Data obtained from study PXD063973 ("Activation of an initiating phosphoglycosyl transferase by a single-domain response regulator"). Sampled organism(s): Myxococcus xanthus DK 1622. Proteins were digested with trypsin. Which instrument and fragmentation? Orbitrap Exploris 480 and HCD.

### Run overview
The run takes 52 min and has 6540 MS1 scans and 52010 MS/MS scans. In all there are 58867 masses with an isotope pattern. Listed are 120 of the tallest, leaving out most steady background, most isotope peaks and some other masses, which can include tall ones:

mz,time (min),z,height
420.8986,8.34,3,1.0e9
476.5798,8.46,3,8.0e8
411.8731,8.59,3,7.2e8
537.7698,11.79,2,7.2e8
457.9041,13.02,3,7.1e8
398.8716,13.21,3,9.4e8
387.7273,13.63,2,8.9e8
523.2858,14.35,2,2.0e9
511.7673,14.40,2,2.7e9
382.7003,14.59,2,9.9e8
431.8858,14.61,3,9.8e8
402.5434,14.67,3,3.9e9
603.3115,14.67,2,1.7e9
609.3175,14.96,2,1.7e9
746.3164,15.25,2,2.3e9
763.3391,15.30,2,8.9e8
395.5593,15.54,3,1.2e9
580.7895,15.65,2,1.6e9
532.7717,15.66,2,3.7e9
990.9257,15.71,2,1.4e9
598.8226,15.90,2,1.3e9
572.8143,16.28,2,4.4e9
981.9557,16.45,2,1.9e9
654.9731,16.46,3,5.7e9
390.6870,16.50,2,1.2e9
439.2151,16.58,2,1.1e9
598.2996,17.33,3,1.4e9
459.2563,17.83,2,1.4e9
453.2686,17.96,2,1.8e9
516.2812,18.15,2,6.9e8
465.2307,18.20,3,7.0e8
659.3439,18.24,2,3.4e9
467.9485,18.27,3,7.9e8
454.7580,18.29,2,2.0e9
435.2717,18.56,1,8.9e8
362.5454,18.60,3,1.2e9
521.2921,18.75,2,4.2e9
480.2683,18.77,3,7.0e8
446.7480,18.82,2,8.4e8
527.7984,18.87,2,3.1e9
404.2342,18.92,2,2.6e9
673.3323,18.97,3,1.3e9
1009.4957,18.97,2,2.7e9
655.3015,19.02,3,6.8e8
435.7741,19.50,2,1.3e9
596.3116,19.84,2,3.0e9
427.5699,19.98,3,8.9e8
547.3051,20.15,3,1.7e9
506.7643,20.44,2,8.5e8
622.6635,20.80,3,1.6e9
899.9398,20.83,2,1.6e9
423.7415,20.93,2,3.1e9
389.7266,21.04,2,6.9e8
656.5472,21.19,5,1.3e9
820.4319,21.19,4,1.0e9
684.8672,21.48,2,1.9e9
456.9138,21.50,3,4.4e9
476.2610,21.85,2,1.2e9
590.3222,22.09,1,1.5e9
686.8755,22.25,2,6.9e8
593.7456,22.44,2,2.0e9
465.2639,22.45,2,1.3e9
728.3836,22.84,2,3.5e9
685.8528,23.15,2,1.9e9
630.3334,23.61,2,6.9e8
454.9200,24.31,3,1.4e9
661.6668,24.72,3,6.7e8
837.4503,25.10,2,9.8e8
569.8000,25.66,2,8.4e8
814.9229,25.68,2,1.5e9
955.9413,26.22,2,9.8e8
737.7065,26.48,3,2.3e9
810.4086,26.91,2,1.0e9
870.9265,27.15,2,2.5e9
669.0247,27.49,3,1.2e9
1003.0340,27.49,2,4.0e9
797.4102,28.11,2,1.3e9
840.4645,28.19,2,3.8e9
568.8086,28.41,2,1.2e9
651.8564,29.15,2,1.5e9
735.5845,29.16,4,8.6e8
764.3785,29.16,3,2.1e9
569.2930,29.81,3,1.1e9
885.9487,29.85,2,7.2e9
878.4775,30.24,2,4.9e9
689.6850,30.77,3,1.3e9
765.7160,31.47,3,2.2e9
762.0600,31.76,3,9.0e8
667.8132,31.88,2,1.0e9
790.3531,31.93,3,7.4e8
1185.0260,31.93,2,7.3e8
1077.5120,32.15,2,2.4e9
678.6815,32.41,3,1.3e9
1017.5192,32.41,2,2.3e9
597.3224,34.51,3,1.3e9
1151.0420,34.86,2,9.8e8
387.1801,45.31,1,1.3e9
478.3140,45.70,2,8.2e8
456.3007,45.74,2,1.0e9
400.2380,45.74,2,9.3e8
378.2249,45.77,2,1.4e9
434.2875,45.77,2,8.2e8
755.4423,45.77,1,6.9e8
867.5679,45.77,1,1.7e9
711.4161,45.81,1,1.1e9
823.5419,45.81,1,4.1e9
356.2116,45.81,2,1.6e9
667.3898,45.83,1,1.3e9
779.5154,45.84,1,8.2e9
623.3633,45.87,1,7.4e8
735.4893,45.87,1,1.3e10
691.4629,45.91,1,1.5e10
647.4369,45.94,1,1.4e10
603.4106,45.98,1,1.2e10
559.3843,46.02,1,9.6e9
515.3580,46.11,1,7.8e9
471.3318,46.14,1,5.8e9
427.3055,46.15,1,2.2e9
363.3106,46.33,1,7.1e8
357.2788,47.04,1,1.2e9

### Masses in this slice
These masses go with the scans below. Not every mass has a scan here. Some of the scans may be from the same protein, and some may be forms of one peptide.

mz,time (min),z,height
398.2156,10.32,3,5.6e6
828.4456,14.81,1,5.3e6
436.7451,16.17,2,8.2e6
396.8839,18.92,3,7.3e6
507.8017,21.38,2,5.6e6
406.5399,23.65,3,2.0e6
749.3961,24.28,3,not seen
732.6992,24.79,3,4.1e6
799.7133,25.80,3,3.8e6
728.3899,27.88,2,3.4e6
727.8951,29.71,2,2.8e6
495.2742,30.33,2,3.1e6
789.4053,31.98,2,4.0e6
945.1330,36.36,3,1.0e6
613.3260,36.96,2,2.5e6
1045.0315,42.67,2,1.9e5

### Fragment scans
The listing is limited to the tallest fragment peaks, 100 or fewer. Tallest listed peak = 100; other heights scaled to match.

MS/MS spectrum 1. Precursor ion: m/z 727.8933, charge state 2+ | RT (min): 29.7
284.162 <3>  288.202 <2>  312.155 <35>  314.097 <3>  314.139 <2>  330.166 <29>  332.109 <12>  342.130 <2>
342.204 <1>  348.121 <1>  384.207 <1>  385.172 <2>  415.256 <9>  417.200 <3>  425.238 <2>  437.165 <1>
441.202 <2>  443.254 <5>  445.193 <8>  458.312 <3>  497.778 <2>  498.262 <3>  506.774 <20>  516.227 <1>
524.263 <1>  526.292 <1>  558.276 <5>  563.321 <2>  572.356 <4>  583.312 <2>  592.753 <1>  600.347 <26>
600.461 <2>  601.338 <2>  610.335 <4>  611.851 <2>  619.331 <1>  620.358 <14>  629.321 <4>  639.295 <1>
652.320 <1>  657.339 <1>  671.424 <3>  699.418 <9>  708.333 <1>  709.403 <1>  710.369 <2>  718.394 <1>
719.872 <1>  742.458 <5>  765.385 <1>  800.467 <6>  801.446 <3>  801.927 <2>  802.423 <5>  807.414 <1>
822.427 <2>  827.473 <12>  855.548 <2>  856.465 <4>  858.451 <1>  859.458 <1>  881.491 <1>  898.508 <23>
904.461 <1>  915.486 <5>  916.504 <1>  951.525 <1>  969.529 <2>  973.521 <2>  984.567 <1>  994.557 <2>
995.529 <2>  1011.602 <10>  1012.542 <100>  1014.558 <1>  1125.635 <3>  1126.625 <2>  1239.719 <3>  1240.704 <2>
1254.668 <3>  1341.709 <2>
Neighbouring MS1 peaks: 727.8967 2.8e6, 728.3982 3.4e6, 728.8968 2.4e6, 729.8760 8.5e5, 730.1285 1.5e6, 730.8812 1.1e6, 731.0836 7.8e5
Peak labels: y2 = 288.20, y4 = 458.31, y5 = 572.36, y6 = 671.42, y7 = 800.47, y8 = 915.49, y9 = 1012.54, y9 2+ = 506.77, y10 = 1125.64, y10 2+ = 563.32, y11 = 1254.67, y12 = 1341.71, b3 = 330.17, b4 = 443.25, y9-H2O = 994.56, y9-NH3 = 995.53, y9-H2O 2+ = 497.78, y9-NH3 2+ = 498.26, y11-NH3 2+ = 619.33, b3-H2O = 312.16, b4-H2O = 425.24, a4 = 415.26, internal PDE = 342.13, internal PDEV = 441.20
Likeliest peptide: LSEIPDEVNGLLR
P(correct): 0.99

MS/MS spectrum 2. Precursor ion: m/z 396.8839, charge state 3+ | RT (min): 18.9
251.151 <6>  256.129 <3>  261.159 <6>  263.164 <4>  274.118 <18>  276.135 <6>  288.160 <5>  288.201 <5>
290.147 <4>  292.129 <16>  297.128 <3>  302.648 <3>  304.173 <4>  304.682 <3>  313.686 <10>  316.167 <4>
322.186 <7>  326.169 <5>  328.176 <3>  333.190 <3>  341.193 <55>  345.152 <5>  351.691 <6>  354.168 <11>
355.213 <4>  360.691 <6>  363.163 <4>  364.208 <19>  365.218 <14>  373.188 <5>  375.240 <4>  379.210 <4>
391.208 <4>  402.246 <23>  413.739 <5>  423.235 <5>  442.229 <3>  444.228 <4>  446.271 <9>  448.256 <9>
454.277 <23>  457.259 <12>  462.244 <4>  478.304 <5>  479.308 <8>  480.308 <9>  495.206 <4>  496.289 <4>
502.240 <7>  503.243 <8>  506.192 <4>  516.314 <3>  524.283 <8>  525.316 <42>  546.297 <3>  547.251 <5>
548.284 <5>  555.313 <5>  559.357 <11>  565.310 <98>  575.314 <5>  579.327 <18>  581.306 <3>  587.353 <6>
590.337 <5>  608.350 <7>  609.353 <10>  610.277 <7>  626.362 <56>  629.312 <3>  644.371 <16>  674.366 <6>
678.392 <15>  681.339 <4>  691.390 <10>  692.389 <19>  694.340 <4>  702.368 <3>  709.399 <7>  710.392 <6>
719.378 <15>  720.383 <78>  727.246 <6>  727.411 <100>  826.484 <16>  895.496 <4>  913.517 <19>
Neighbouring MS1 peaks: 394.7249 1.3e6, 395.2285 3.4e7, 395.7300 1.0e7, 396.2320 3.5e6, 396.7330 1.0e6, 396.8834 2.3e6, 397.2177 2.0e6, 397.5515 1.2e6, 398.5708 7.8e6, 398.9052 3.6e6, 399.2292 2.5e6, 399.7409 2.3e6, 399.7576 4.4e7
Peak labels: y3 = 341.19, y4 = 454.28, y5 = 525.32, y5 2+ = 263.16, y6 = 626.36, y6 2+ = 313.69, y7 = 727.41, y7 2+ = 364.21, y8 = 826.48, y8 2+ = 413.74, y9 = 913.52, y9 2+ = 457.26, b3 = 276.14, b4 = 363.16, y6-H2O = 608.35, y6-H2O 2+ = 304.68, y7-H2O = 709.40, y7-NH3 = 710.39, y9-H2O = 895.50, y9-H2O 2+ = 448.26, b4-H2O = 345.15, b5-H2O = 444.23, prec-NH3 3+ = 391.21, internal IH = 251.15, internal GFS-H2O = 274.12, internal GFS = 292.13, internal AIH = 322.19, internal AIHG = 379.21, internal TAIH = 423.24
Likeliest peptide: AGFSVTTAIHGK
P(correct): 0.99

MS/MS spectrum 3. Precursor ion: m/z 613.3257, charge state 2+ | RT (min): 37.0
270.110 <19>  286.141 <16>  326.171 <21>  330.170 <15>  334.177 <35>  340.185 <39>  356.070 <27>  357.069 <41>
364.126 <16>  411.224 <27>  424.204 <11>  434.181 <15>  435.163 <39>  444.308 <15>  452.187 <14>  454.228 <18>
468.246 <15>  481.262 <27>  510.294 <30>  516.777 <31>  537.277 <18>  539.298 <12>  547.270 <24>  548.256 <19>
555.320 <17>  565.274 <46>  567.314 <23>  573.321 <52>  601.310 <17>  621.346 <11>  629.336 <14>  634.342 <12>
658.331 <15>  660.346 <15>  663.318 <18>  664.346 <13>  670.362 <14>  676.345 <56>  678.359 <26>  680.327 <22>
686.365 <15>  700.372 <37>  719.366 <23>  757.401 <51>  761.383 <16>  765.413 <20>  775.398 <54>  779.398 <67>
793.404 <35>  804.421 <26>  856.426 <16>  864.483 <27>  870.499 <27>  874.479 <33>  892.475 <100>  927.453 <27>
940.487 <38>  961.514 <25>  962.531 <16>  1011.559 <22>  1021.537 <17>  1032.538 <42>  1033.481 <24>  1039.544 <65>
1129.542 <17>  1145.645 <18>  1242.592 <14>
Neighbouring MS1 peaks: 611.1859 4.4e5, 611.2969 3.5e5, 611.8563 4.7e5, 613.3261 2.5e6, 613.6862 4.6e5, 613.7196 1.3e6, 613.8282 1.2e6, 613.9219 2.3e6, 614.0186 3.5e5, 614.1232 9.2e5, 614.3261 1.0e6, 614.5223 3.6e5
Peak labels: y3 = 334.18, b3 = 326.17, b5 = 510.29, b6 = 567.31, b8 = 779.40, b9 = 892.48, b10 = 1039.54, b8-H2O = 761.38, b9-H2O = 874.48, b10-H2O = 1021.54, a9 = 864.48, internal GPD = 270.11, internal PEL = 340.19, internal PELA = 411.22, internal PELAG = 468.25
Likeliest peptide: VPELAGPDLFPA
P(correct): 0.99
Probable co-eluting peptide: QHDALLGAEDPKLSEMALLASVVHTYQK (5+, m/z 613.72): b4 = 452.19, b5 = 565.27, y5 = 676.35, b6 = 678.36, y8 = 961.51

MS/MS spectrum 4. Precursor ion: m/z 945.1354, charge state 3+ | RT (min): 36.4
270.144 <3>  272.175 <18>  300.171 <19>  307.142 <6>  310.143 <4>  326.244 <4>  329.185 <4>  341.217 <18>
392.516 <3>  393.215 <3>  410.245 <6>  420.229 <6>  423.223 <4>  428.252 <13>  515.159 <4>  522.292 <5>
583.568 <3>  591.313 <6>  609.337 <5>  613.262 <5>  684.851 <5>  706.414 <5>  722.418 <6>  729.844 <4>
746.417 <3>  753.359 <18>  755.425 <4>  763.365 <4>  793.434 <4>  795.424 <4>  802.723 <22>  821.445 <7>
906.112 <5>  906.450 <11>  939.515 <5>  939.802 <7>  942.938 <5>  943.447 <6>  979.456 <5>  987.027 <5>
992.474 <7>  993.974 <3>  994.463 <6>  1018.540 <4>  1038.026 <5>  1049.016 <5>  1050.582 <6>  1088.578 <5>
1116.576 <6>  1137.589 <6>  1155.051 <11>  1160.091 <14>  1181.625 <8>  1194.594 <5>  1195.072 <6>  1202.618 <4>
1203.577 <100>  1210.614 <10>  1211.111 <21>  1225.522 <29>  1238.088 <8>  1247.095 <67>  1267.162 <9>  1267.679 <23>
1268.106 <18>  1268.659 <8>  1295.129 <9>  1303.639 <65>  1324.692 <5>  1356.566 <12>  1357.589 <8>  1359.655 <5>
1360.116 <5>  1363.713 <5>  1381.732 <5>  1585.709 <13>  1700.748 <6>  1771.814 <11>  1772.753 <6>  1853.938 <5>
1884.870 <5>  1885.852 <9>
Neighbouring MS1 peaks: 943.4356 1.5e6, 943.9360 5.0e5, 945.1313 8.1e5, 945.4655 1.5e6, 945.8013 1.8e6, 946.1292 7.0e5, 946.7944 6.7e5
Peak labels: y2 = 307.14, y3 = 420.23, y6 = 753.36, y10 = 1225.52, y10 2+ = 613.26, y11 = 1356.57, y13 = 1585.71, y14 = 1700.75, y16 = 1884.87, y16 2+ = 942.94, y17 2+ = 992.47, y18 2+ = 1049.02, y20 2+ = 1155.05, y21 2+ = 1203.58, y22 2+ = 1247.10, y23 2+ = 1303.64, b3 = 341.22, b4 = 428.25, y21-NH3 2+ = 1195.07, y22-H2O 2+ = 1238.09, y23-NH3 2+ = 1295.13, b4-H2O = 410.25, internal PPD = 310.14, internal LVL = 326.24, internal QIS = 329.19, internal PPDL = 423.22, internal PPDLV = 522.29, y16 2+ M+1 = 943.45
Likeliest peptide: VQISPPDLVLADTKMPEMDGFELC[+57.0215]K
P(correct): 0.99

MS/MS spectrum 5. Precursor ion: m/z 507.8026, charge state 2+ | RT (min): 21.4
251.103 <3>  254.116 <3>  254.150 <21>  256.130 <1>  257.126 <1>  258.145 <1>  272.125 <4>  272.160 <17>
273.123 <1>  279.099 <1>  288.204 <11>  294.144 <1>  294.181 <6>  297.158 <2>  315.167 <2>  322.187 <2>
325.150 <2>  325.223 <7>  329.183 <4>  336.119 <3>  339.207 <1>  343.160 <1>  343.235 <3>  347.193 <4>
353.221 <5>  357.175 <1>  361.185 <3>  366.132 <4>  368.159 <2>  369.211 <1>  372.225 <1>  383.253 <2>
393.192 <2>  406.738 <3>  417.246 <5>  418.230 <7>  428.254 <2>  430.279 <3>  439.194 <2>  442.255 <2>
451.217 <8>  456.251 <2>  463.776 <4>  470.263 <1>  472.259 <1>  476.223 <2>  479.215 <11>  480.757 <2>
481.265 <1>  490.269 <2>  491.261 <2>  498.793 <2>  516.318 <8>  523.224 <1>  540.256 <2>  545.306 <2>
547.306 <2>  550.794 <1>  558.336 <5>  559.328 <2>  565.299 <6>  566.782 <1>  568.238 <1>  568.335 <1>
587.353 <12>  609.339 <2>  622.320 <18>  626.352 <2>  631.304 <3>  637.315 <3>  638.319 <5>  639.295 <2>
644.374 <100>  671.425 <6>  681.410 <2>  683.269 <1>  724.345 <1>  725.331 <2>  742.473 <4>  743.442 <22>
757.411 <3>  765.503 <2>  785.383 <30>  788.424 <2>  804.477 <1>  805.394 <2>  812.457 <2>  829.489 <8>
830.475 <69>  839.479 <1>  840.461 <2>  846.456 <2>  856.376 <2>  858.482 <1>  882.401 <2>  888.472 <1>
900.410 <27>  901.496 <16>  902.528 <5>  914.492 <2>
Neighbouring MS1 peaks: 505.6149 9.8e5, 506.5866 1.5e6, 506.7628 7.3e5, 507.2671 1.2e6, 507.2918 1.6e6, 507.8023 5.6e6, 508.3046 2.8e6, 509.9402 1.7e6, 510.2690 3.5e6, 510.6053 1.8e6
Peak labels: y2 = 288.20, y3 = 417.25, y4 = 516.32, y5 = 587.35, y5 2+ = 294.18, y6 = 644.37, y7 = 743.44, y7 2+ = 372.23, y8 = 830.48, b3 = 272.16, b5 = 428.25, y8-H2O = 812.46, y8-H2O 2+ = 406.74, y9-H2O 2+ = 442.26, b3-H2O = 254.15, b4-H2O = 353.22, prec-H2O 2+ = 498.79, internal ASV = 258.15, internal ASVG = 315.17, internal GAVE = 357.18
Likeliest peptide: LASVGAVELR
P(correct): 0.99

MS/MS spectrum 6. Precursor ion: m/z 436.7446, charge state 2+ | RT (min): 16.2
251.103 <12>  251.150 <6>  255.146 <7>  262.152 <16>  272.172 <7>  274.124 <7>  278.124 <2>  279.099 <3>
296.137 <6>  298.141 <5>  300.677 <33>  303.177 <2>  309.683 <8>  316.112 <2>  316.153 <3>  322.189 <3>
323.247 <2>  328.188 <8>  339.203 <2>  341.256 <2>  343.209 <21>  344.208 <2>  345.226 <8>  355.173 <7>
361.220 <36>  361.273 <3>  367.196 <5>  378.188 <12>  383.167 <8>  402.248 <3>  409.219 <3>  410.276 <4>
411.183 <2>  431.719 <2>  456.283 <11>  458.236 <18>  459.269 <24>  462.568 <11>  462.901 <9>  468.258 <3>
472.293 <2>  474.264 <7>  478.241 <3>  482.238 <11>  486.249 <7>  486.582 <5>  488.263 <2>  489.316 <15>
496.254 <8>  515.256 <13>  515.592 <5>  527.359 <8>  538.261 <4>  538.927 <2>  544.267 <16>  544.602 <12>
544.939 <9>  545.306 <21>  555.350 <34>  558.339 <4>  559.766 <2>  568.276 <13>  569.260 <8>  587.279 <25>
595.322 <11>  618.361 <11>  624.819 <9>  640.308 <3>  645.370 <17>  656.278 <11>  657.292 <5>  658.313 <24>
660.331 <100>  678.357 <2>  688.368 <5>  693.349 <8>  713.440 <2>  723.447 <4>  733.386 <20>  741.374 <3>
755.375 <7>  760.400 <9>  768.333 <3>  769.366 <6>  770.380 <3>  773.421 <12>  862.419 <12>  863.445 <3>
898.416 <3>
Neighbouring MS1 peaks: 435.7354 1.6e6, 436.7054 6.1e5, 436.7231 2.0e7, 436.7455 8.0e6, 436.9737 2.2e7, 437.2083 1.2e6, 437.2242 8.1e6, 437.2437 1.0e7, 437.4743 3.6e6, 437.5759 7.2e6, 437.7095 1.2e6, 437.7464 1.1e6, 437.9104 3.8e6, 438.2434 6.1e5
Peak labels: y3 = 345.23, y4 = 474.26, y5 = 545.31, y6 = 660.33, y7 = 773.42, b3 = 328.19
Likeliest peptide: VIDAELGR
P(correct): 0.80
Probable co-eluting peptide: LSSAHLC[+57.0215]LEDEKVSR (4+, m/z 436.72): y2 = 262.15, y3 = 361.22, y4 = 489.32, b5 = 496.25, y5 = 618.36, y6 = 733.39, b7 = 769.37

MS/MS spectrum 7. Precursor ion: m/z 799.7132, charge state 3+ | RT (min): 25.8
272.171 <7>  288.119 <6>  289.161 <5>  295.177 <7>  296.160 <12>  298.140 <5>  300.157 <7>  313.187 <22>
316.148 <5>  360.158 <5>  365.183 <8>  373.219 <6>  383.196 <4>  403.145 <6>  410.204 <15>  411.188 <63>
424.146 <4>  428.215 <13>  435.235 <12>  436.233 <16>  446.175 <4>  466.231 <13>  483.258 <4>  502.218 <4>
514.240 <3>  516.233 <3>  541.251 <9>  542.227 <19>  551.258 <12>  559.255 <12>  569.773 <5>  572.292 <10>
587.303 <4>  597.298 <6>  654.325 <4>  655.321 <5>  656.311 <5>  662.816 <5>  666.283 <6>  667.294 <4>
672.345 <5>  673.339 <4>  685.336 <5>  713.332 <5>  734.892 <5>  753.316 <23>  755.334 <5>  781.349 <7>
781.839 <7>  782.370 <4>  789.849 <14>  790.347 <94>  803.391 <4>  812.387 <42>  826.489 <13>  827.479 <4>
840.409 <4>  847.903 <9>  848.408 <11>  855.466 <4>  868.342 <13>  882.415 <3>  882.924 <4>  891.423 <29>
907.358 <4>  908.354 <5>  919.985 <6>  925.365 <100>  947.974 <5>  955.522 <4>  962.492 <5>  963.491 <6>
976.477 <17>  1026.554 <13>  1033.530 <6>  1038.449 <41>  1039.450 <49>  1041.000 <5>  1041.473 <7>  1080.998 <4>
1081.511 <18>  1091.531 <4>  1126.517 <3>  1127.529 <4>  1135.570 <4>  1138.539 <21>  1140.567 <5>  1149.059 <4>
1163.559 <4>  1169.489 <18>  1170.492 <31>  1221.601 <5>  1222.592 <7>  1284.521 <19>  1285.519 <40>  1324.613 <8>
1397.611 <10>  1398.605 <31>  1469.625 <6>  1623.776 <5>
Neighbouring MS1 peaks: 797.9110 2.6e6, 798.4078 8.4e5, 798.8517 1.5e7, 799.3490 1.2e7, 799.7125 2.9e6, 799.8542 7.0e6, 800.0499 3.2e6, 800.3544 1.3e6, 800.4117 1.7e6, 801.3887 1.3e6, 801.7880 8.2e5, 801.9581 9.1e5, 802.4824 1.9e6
Peak labels: y2 = 272.17, y3 = 373.22, y7 = 840.41, y10 = 1081.51, y11 = 1138.54, y11 2+ = 569.77, y12 = 1324.61, y12 2+ = 662.82, y13 2+ = 713.33, y15 = 1623.78, y15 2+ = 812.39, y16 2+ = 847.90, y17 2+ = 891.42, y18 2+ = 947.97, y19 2+ = 976.48, y20 2+ = 1041.00, y21 2+ = 1091.53, b3 = 316.15, b5 = 502.22, y6-H2O 2+ = 383.20, y14-NH3 2+ = 755.33, y15-H2O 2+ = 803.39, y17-H2O 2+ = 882.42, y17-NH3 2+ = 882.92, b3-H2O = 298.14, b6-H2O = 597.30, y16 2+ M+1 = 848.41
Likeliest peptide: VDTEGISAPTTWGPGSGWSHTPR via the M+1 peak
P(correct): 0.99

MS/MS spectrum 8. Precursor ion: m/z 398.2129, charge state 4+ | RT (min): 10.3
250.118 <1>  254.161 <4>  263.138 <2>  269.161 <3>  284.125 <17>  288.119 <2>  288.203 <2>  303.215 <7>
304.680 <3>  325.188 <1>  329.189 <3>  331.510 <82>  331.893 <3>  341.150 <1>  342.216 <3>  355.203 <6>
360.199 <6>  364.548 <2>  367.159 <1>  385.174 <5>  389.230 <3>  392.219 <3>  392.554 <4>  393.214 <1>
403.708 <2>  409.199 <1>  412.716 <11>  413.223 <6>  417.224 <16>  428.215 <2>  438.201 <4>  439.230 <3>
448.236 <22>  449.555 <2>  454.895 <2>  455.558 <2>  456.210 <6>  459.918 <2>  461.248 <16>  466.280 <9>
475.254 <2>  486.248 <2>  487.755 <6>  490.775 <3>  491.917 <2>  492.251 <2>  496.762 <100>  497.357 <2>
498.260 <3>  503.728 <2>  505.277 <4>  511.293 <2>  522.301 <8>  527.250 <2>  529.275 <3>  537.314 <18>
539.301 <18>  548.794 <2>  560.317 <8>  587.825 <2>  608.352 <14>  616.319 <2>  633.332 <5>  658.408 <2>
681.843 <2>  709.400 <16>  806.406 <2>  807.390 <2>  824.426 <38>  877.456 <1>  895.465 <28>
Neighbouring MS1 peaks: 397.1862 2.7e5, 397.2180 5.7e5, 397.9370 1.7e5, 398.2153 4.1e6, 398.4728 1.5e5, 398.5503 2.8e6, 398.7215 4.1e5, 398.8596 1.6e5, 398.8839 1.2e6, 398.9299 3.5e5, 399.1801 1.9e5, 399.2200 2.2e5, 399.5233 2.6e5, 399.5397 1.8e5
Peak labels: -
Likeliest peptide: unidentified
Seems to contain ions of: TVPADTAAYKR (3+, m/z 398.21): y2 = 303.22, y3 = 466.28, y4 = 537.31, y5 = 608.35, y6 = 709.40, y7 = 824.43, y8 = 895.47

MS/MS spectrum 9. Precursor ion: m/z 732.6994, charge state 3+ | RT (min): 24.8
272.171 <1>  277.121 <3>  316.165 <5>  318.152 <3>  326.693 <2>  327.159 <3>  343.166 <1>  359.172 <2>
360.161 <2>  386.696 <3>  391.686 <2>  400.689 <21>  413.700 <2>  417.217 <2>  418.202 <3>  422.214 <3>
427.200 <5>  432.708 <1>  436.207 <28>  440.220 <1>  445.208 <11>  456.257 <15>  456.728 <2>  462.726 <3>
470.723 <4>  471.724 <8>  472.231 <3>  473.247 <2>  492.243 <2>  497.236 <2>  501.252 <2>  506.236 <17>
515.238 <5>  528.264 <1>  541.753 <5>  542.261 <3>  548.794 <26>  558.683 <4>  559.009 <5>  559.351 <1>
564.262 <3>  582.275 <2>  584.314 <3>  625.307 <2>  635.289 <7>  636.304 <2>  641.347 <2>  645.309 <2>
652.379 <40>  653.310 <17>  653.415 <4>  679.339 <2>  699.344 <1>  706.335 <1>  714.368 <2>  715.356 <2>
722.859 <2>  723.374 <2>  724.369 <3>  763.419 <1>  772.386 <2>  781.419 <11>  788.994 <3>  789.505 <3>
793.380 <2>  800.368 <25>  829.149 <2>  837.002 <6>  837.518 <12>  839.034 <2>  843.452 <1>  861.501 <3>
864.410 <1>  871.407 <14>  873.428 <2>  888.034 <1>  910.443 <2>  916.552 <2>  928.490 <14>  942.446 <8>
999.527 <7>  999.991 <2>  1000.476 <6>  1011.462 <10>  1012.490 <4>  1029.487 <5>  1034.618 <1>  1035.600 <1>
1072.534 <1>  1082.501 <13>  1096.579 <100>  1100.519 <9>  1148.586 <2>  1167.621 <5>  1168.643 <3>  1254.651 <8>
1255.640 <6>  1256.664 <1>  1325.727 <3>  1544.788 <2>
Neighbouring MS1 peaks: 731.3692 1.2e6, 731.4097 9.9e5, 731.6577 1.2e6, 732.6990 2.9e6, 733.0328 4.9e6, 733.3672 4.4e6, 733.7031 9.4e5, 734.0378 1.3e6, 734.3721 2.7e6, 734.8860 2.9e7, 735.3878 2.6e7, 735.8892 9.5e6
Peak labels: y2 = 272.17, y4 = 456.26, y6 = 652.38, y6 2+ = 326.69, y7 = 781.42, y8 = 928.49, y9 = 999.53, y10 = 1096.58, y10 2+ = 548.79, y11 = 1167.62, y11 2+ = 584.31, y12 = 1254.65, b8 = 653.31, b8 2+ = 327.16, b9 = 800.37, b9 2+ = 400.69, b10 = 871.41, b10 2+ = 436.21, b11 = 942.45, b11 2+ = 471.72, b12 = 1029.49, b12 2+ = 515.24, b13 = 1100.52, y7-H2O = 763.42, b7-H2O = 564.26, b8-H2O = 635.29, b8-H2O 2+ = 318.15, b9-H2O 2+ = 391.69, b10-H2O 2+ = 427.20, b11-H2O 2+ = 462.73, b12-H2O = 1011.46, b12-H2O 2+ = 506.24, b13-H2O = 1082.50, b13-H2O 2+ = 541.75, b16-H2O 2+ = 699.34, b20-H2O 2+ = 910.44, a8 = 625.31, internal FE = 277.12, internal PAF = 316.17, internal PAFE = 445.21, internal PAFEP = 542.26
Likeliest peptide: AHGAASSAFAASAPAFEPVPSPR
P(correct): 0.99

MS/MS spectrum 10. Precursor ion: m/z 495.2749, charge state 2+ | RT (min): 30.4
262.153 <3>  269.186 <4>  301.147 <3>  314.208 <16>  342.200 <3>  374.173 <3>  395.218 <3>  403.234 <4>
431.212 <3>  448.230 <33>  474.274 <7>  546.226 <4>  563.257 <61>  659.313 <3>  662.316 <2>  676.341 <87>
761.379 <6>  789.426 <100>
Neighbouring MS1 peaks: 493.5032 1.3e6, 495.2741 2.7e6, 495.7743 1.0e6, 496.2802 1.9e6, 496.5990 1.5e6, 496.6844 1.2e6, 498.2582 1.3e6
Peak labels: y2 = 262.15, y3 = 448.23, y4 = 563.26, y5 = 676.34, y6 = 789.43, y6 2+ = 395.22, b3 = 314.21, y4-NH3 = 546.23, y5-NH3 = 659.31, internal LLD = 342.20
Likeliest peptide: SLLLDWSR
P(correct): 0.99

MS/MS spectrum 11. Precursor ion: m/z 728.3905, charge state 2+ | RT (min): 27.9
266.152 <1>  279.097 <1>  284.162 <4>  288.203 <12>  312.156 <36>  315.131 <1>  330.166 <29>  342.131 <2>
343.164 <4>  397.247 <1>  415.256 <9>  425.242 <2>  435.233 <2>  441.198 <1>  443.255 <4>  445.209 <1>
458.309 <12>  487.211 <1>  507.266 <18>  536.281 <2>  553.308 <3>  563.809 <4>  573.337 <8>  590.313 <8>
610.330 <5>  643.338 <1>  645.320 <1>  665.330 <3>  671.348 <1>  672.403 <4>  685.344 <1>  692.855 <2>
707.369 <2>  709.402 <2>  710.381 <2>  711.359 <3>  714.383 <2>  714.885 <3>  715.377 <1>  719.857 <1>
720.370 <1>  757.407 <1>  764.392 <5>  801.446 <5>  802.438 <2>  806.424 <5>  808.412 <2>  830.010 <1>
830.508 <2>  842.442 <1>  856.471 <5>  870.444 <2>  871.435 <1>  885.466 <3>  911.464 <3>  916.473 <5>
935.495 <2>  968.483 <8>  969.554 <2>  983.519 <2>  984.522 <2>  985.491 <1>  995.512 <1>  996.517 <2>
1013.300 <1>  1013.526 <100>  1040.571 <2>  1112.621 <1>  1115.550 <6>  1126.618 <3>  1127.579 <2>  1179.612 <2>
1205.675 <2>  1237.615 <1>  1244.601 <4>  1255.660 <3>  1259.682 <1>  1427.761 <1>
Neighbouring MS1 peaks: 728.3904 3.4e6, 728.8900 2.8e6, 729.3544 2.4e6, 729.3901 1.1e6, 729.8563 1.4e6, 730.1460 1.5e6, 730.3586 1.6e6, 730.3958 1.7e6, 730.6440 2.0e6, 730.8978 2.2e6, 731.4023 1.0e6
Compared with scan 1, the neutral mass is about 0.99 Da heavier. The peaks in common include scan 1's b3, b4, y2 and y4. Moved by the same mass: scan 1's y5 to 573.34, y6 to 672.40, y7 to 801.45, y8 to 916.47, y9 to 1013.53.
Peak labels: y2 = 288.20, y4 = 458.31, y5 = 573.34, y6 = 672.40, y7 = 801.45, y8 = 916.47, y9 = 1013.53, y9 2+ = 507.27, y10 = 1126.62, y10 2+ = 563.81, y11 = 1255.66, b3 = 330.17, b4 = 443.26, y9-H2O = 995.51, b3-H2O = 312.16, b4-H2O = 425.24, a4 = 415.26, internal PDE = 342.13, internal PDEV = 441.20
Likeliest peptide: LSEIPDEVN[+0.9840]GLLR
P(correct): 0.99

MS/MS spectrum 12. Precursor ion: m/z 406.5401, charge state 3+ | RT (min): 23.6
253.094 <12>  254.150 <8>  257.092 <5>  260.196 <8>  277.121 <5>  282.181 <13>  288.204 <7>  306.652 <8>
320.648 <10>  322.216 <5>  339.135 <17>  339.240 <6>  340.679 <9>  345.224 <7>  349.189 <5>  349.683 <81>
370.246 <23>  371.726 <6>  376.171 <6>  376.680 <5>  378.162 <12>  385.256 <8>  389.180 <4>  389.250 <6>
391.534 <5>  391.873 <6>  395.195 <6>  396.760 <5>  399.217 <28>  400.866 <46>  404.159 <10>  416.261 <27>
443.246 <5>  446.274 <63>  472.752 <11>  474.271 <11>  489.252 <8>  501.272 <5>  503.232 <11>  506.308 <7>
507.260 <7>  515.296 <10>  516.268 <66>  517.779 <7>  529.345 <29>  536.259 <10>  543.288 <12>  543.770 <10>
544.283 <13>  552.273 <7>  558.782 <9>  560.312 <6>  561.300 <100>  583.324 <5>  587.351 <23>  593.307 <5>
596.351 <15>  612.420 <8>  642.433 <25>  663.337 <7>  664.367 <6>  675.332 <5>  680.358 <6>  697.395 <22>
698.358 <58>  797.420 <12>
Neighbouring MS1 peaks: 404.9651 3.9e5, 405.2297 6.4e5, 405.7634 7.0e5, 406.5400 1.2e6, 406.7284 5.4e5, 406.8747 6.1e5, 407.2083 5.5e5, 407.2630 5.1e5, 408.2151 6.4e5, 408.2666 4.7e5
Peak labels: y2 = 288.20, y3 = 389.25, y4 = 446.27, y5 = 561.30, y6 = 698.36, y6 2+ = 349.68, y7 = 797.42, y7 2+ = 399.22, y8 2+ = 472.75, y9 2+ = 516.27, y5-H2O = 543.29, y6-H2O 2+ = 340.68, y9-H2O 2+ = 507.26, b6-NH3 2+ = 378.16, prec-NH3 3+ = 400.87, internal HN[+0.9840] = 253.09
Likeliest peptide: WSFVHN[+0.9840]GTLR
P(correct): 0.99

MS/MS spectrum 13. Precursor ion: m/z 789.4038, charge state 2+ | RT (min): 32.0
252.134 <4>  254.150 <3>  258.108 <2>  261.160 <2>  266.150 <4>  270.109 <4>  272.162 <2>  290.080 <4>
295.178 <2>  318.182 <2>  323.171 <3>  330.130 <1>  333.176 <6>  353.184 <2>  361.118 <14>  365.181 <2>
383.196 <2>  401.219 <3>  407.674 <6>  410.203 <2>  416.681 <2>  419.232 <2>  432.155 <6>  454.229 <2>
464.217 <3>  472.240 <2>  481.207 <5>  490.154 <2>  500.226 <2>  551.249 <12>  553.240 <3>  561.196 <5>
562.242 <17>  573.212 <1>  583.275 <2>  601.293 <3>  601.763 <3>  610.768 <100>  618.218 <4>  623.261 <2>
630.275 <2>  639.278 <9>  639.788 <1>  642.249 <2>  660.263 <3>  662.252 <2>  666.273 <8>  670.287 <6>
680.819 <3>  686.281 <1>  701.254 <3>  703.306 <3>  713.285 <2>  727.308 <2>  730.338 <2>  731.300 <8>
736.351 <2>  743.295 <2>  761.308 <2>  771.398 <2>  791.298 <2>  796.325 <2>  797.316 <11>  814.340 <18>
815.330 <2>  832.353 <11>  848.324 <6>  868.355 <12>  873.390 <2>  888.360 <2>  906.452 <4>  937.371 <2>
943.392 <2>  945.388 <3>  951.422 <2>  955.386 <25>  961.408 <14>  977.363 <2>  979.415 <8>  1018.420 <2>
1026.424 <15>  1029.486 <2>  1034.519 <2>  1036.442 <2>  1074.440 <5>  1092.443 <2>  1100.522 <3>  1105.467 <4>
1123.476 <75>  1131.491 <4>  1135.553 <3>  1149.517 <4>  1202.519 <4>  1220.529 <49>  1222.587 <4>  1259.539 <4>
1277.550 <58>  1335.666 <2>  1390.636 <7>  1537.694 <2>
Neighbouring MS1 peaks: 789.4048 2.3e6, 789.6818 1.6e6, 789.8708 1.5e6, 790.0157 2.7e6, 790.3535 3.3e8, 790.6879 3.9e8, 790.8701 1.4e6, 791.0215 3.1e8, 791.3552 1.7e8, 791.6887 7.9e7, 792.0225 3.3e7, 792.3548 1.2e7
Peak labels: y5 = 623.26, y6 = 736.35, y8 = 906.45, y9 = 1034.52, y10 = 1135.55, y11 = 1222.59, y12 = 1335.67
Likeliest peptide: IEISTQGLLMEGMR
P(correct): 0.90
Probable co-eluting peptide: AC[+57.0215]EAEGLTFIGPPASAMDSMGEK (3+, m/z 790.35): y3 = 333.18, b3 = 361.12, b4 = 432.16, y4 = 464.22, y5 = 551.25, b5 = 561.20, b6 = 618.22, y6 = 666.27, b7 = 731.30, y7 = 797.32, b8 = 832.35, y8 = 868.36, y9 = 955.39, b9 = 979.42, y10 = 1026.42, y11 = 1123.48, b11 = 1149.52, y12 = 1220.53, y13 = 1277.55, y14 = 1390.64, y15 = 1537.69

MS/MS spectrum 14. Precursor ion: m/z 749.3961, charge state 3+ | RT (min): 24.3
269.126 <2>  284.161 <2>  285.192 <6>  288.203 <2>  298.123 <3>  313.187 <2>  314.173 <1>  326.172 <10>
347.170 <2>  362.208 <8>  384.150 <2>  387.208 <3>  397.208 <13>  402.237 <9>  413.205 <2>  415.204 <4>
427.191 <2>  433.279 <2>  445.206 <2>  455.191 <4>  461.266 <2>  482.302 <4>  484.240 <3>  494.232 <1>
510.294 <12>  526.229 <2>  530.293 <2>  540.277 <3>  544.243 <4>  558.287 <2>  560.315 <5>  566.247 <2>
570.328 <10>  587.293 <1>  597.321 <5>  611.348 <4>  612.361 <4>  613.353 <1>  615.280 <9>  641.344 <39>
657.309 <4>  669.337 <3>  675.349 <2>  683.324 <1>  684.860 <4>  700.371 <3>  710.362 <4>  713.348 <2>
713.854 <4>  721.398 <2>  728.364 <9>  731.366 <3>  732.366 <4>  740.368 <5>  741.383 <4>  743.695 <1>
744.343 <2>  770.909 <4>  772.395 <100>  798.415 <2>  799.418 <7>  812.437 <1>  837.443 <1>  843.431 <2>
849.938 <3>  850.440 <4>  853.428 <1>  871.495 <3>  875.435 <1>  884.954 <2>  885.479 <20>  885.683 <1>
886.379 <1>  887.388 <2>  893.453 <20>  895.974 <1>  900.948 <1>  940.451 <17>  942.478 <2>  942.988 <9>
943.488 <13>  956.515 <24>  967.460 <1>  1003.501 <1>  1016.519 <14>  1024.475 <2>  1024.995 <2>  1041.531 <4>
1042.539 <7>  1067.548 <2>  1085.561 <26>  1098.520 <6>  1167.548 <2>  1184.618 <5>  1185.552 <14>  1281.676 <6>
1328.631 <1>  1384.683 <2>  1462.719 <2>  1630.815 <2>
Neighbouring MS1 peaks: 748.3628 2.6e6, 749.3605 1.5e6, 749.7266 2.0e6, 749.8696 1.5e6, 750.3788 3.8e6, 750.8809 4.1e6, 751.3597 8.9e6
Peak labels: y4 = 402.24, y6 = 570.33, y9 = 871.50, y15 2+ = 770.91, y16 2+ = 799.42, y17 2+ = 849.94, y18 2+ = 893.45, y19 2+ = 942.99, y20 2+ = 1016.52, b3 = 362.21, b14 = 1462.72, y14-NH3 2+ = 713.85, y18-NH3 2+ = 884.95, b5-H2O = 530.29, b21-H2O 2+ = 1041.53, y17 2+ M+1 = 850.44, y19 2+ M+1 = 943.49
Likeliest peptide: TLFVSTGPSRDDVSTLPAPGTK
P(correct): 0.90
Probable co-eluting peptide: MSPVEALPDASGAVR (2+, m/z 750.38): b4 = 415.20, b5 = 544.24, y6 = 560.32, b6 = 615.28, y7 = 675.35, b7 = 728.36, y8 = 772.40, y9 = 885.48, b9 = 940.45, y10 = 956.52, y11 = 1085.56, b11 = 1098.52, y13 = 1281.68

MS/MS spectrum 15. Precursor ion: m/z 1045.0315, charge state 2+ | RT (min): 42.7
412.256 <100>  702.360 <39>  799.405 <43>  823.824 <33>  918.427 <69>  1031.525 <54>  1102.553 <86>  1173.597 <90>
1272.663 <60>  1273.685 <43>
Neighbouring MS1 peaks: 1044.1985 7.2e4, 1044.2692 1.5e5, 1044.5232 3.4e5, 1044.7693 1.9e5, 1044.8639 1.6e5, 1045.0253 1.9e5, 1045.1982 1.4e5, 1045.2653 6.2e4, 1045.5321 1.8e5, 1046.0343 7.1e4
Peak labels: y7 = 702.36, y9 = 918.43, y10 = 1031.53, y11 = 1102.55, y12 = 1173.60, b13 = 1272.66, b8-H2O = 799.41
Likeliest peptide: ALAETMSLVAAITDAVGQDGR
P(correct): 0.90

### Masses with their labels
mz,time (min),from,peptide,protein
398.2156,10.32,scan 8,unlabelled,-
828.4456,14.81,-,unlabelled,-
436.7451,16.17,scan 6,VIDAELGR (uncertain),"Response regulator (Q1DAP4), if the peptide is right"
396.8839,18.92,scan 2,AGFSVTTAIHGK,Response regulator (Q1DAP4)
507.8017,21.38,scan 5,LASVGAVELR,Class II glutamine amidotransferase domain protein (Q1D4A4)
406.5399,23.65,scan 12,WSFVHN[+0.9840]GTLR,Class II glutamine amidotransferase domain protein (Q1D4A4)
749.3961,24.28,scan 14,TLFVSTGPSRDDVSTLPAPGTK,Class II glutamine amidotransferase domain protein (Q1D4A4)
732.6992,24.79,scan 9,AHGAASSAFAASAPAFEPVPSPR,Response regulator (Q1DAP4)
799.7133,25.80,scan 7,VDTEGISAPTTWGPGSGWSHTPR via the M+1 peak,Response regulator (Q1DAP4)
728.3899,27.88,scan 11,LSEIPDEVN[+0.9840]GLLR,Response regulator (Q1DAP4)
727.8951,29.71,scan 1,LSEIPDEVNGLLR,Response regulator (Q1DAP4)
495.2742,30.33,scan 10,SLLLDWSR,Response regulator (Q1DAP4)
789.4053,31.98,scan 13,IEISTQGLLMEGMR,Response regulator (Q1DAP4)
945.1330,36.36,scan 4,VQISPPDLVLADTKMPEMDGFELC[+57.0215]K,Response regulator (Q1DAP4)
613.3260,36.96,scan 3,VPELAGPDLFPA,Class II glutamine amidotransferase domain protein (Q1D4A4)
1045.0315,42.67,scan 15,ALAETMSLVAAITDAVGQDGR,Class II glutamine amidotransferase domain protein (Q1D4A4)

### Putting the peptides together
- Scans 1, 2, 4, 7, 9, 10, 11 and 13: 7 peptides of Response regulator (MXAN_2050, Q1DAP4). These scans cover residues 26-37, 43-67, 219-232, 262-274 and 461-514 of its 927 residues. Scan 6 may belong here too.
- Scans 3, 5, 12, 14 and 15: 5 peptides of Class II glutamine amidotransferase domain protein (MXAN_4346, Q1D4A4). These scans cover residues 81-90, 100-109, 165-185, 206-227 and 266-277 of its 277 residues.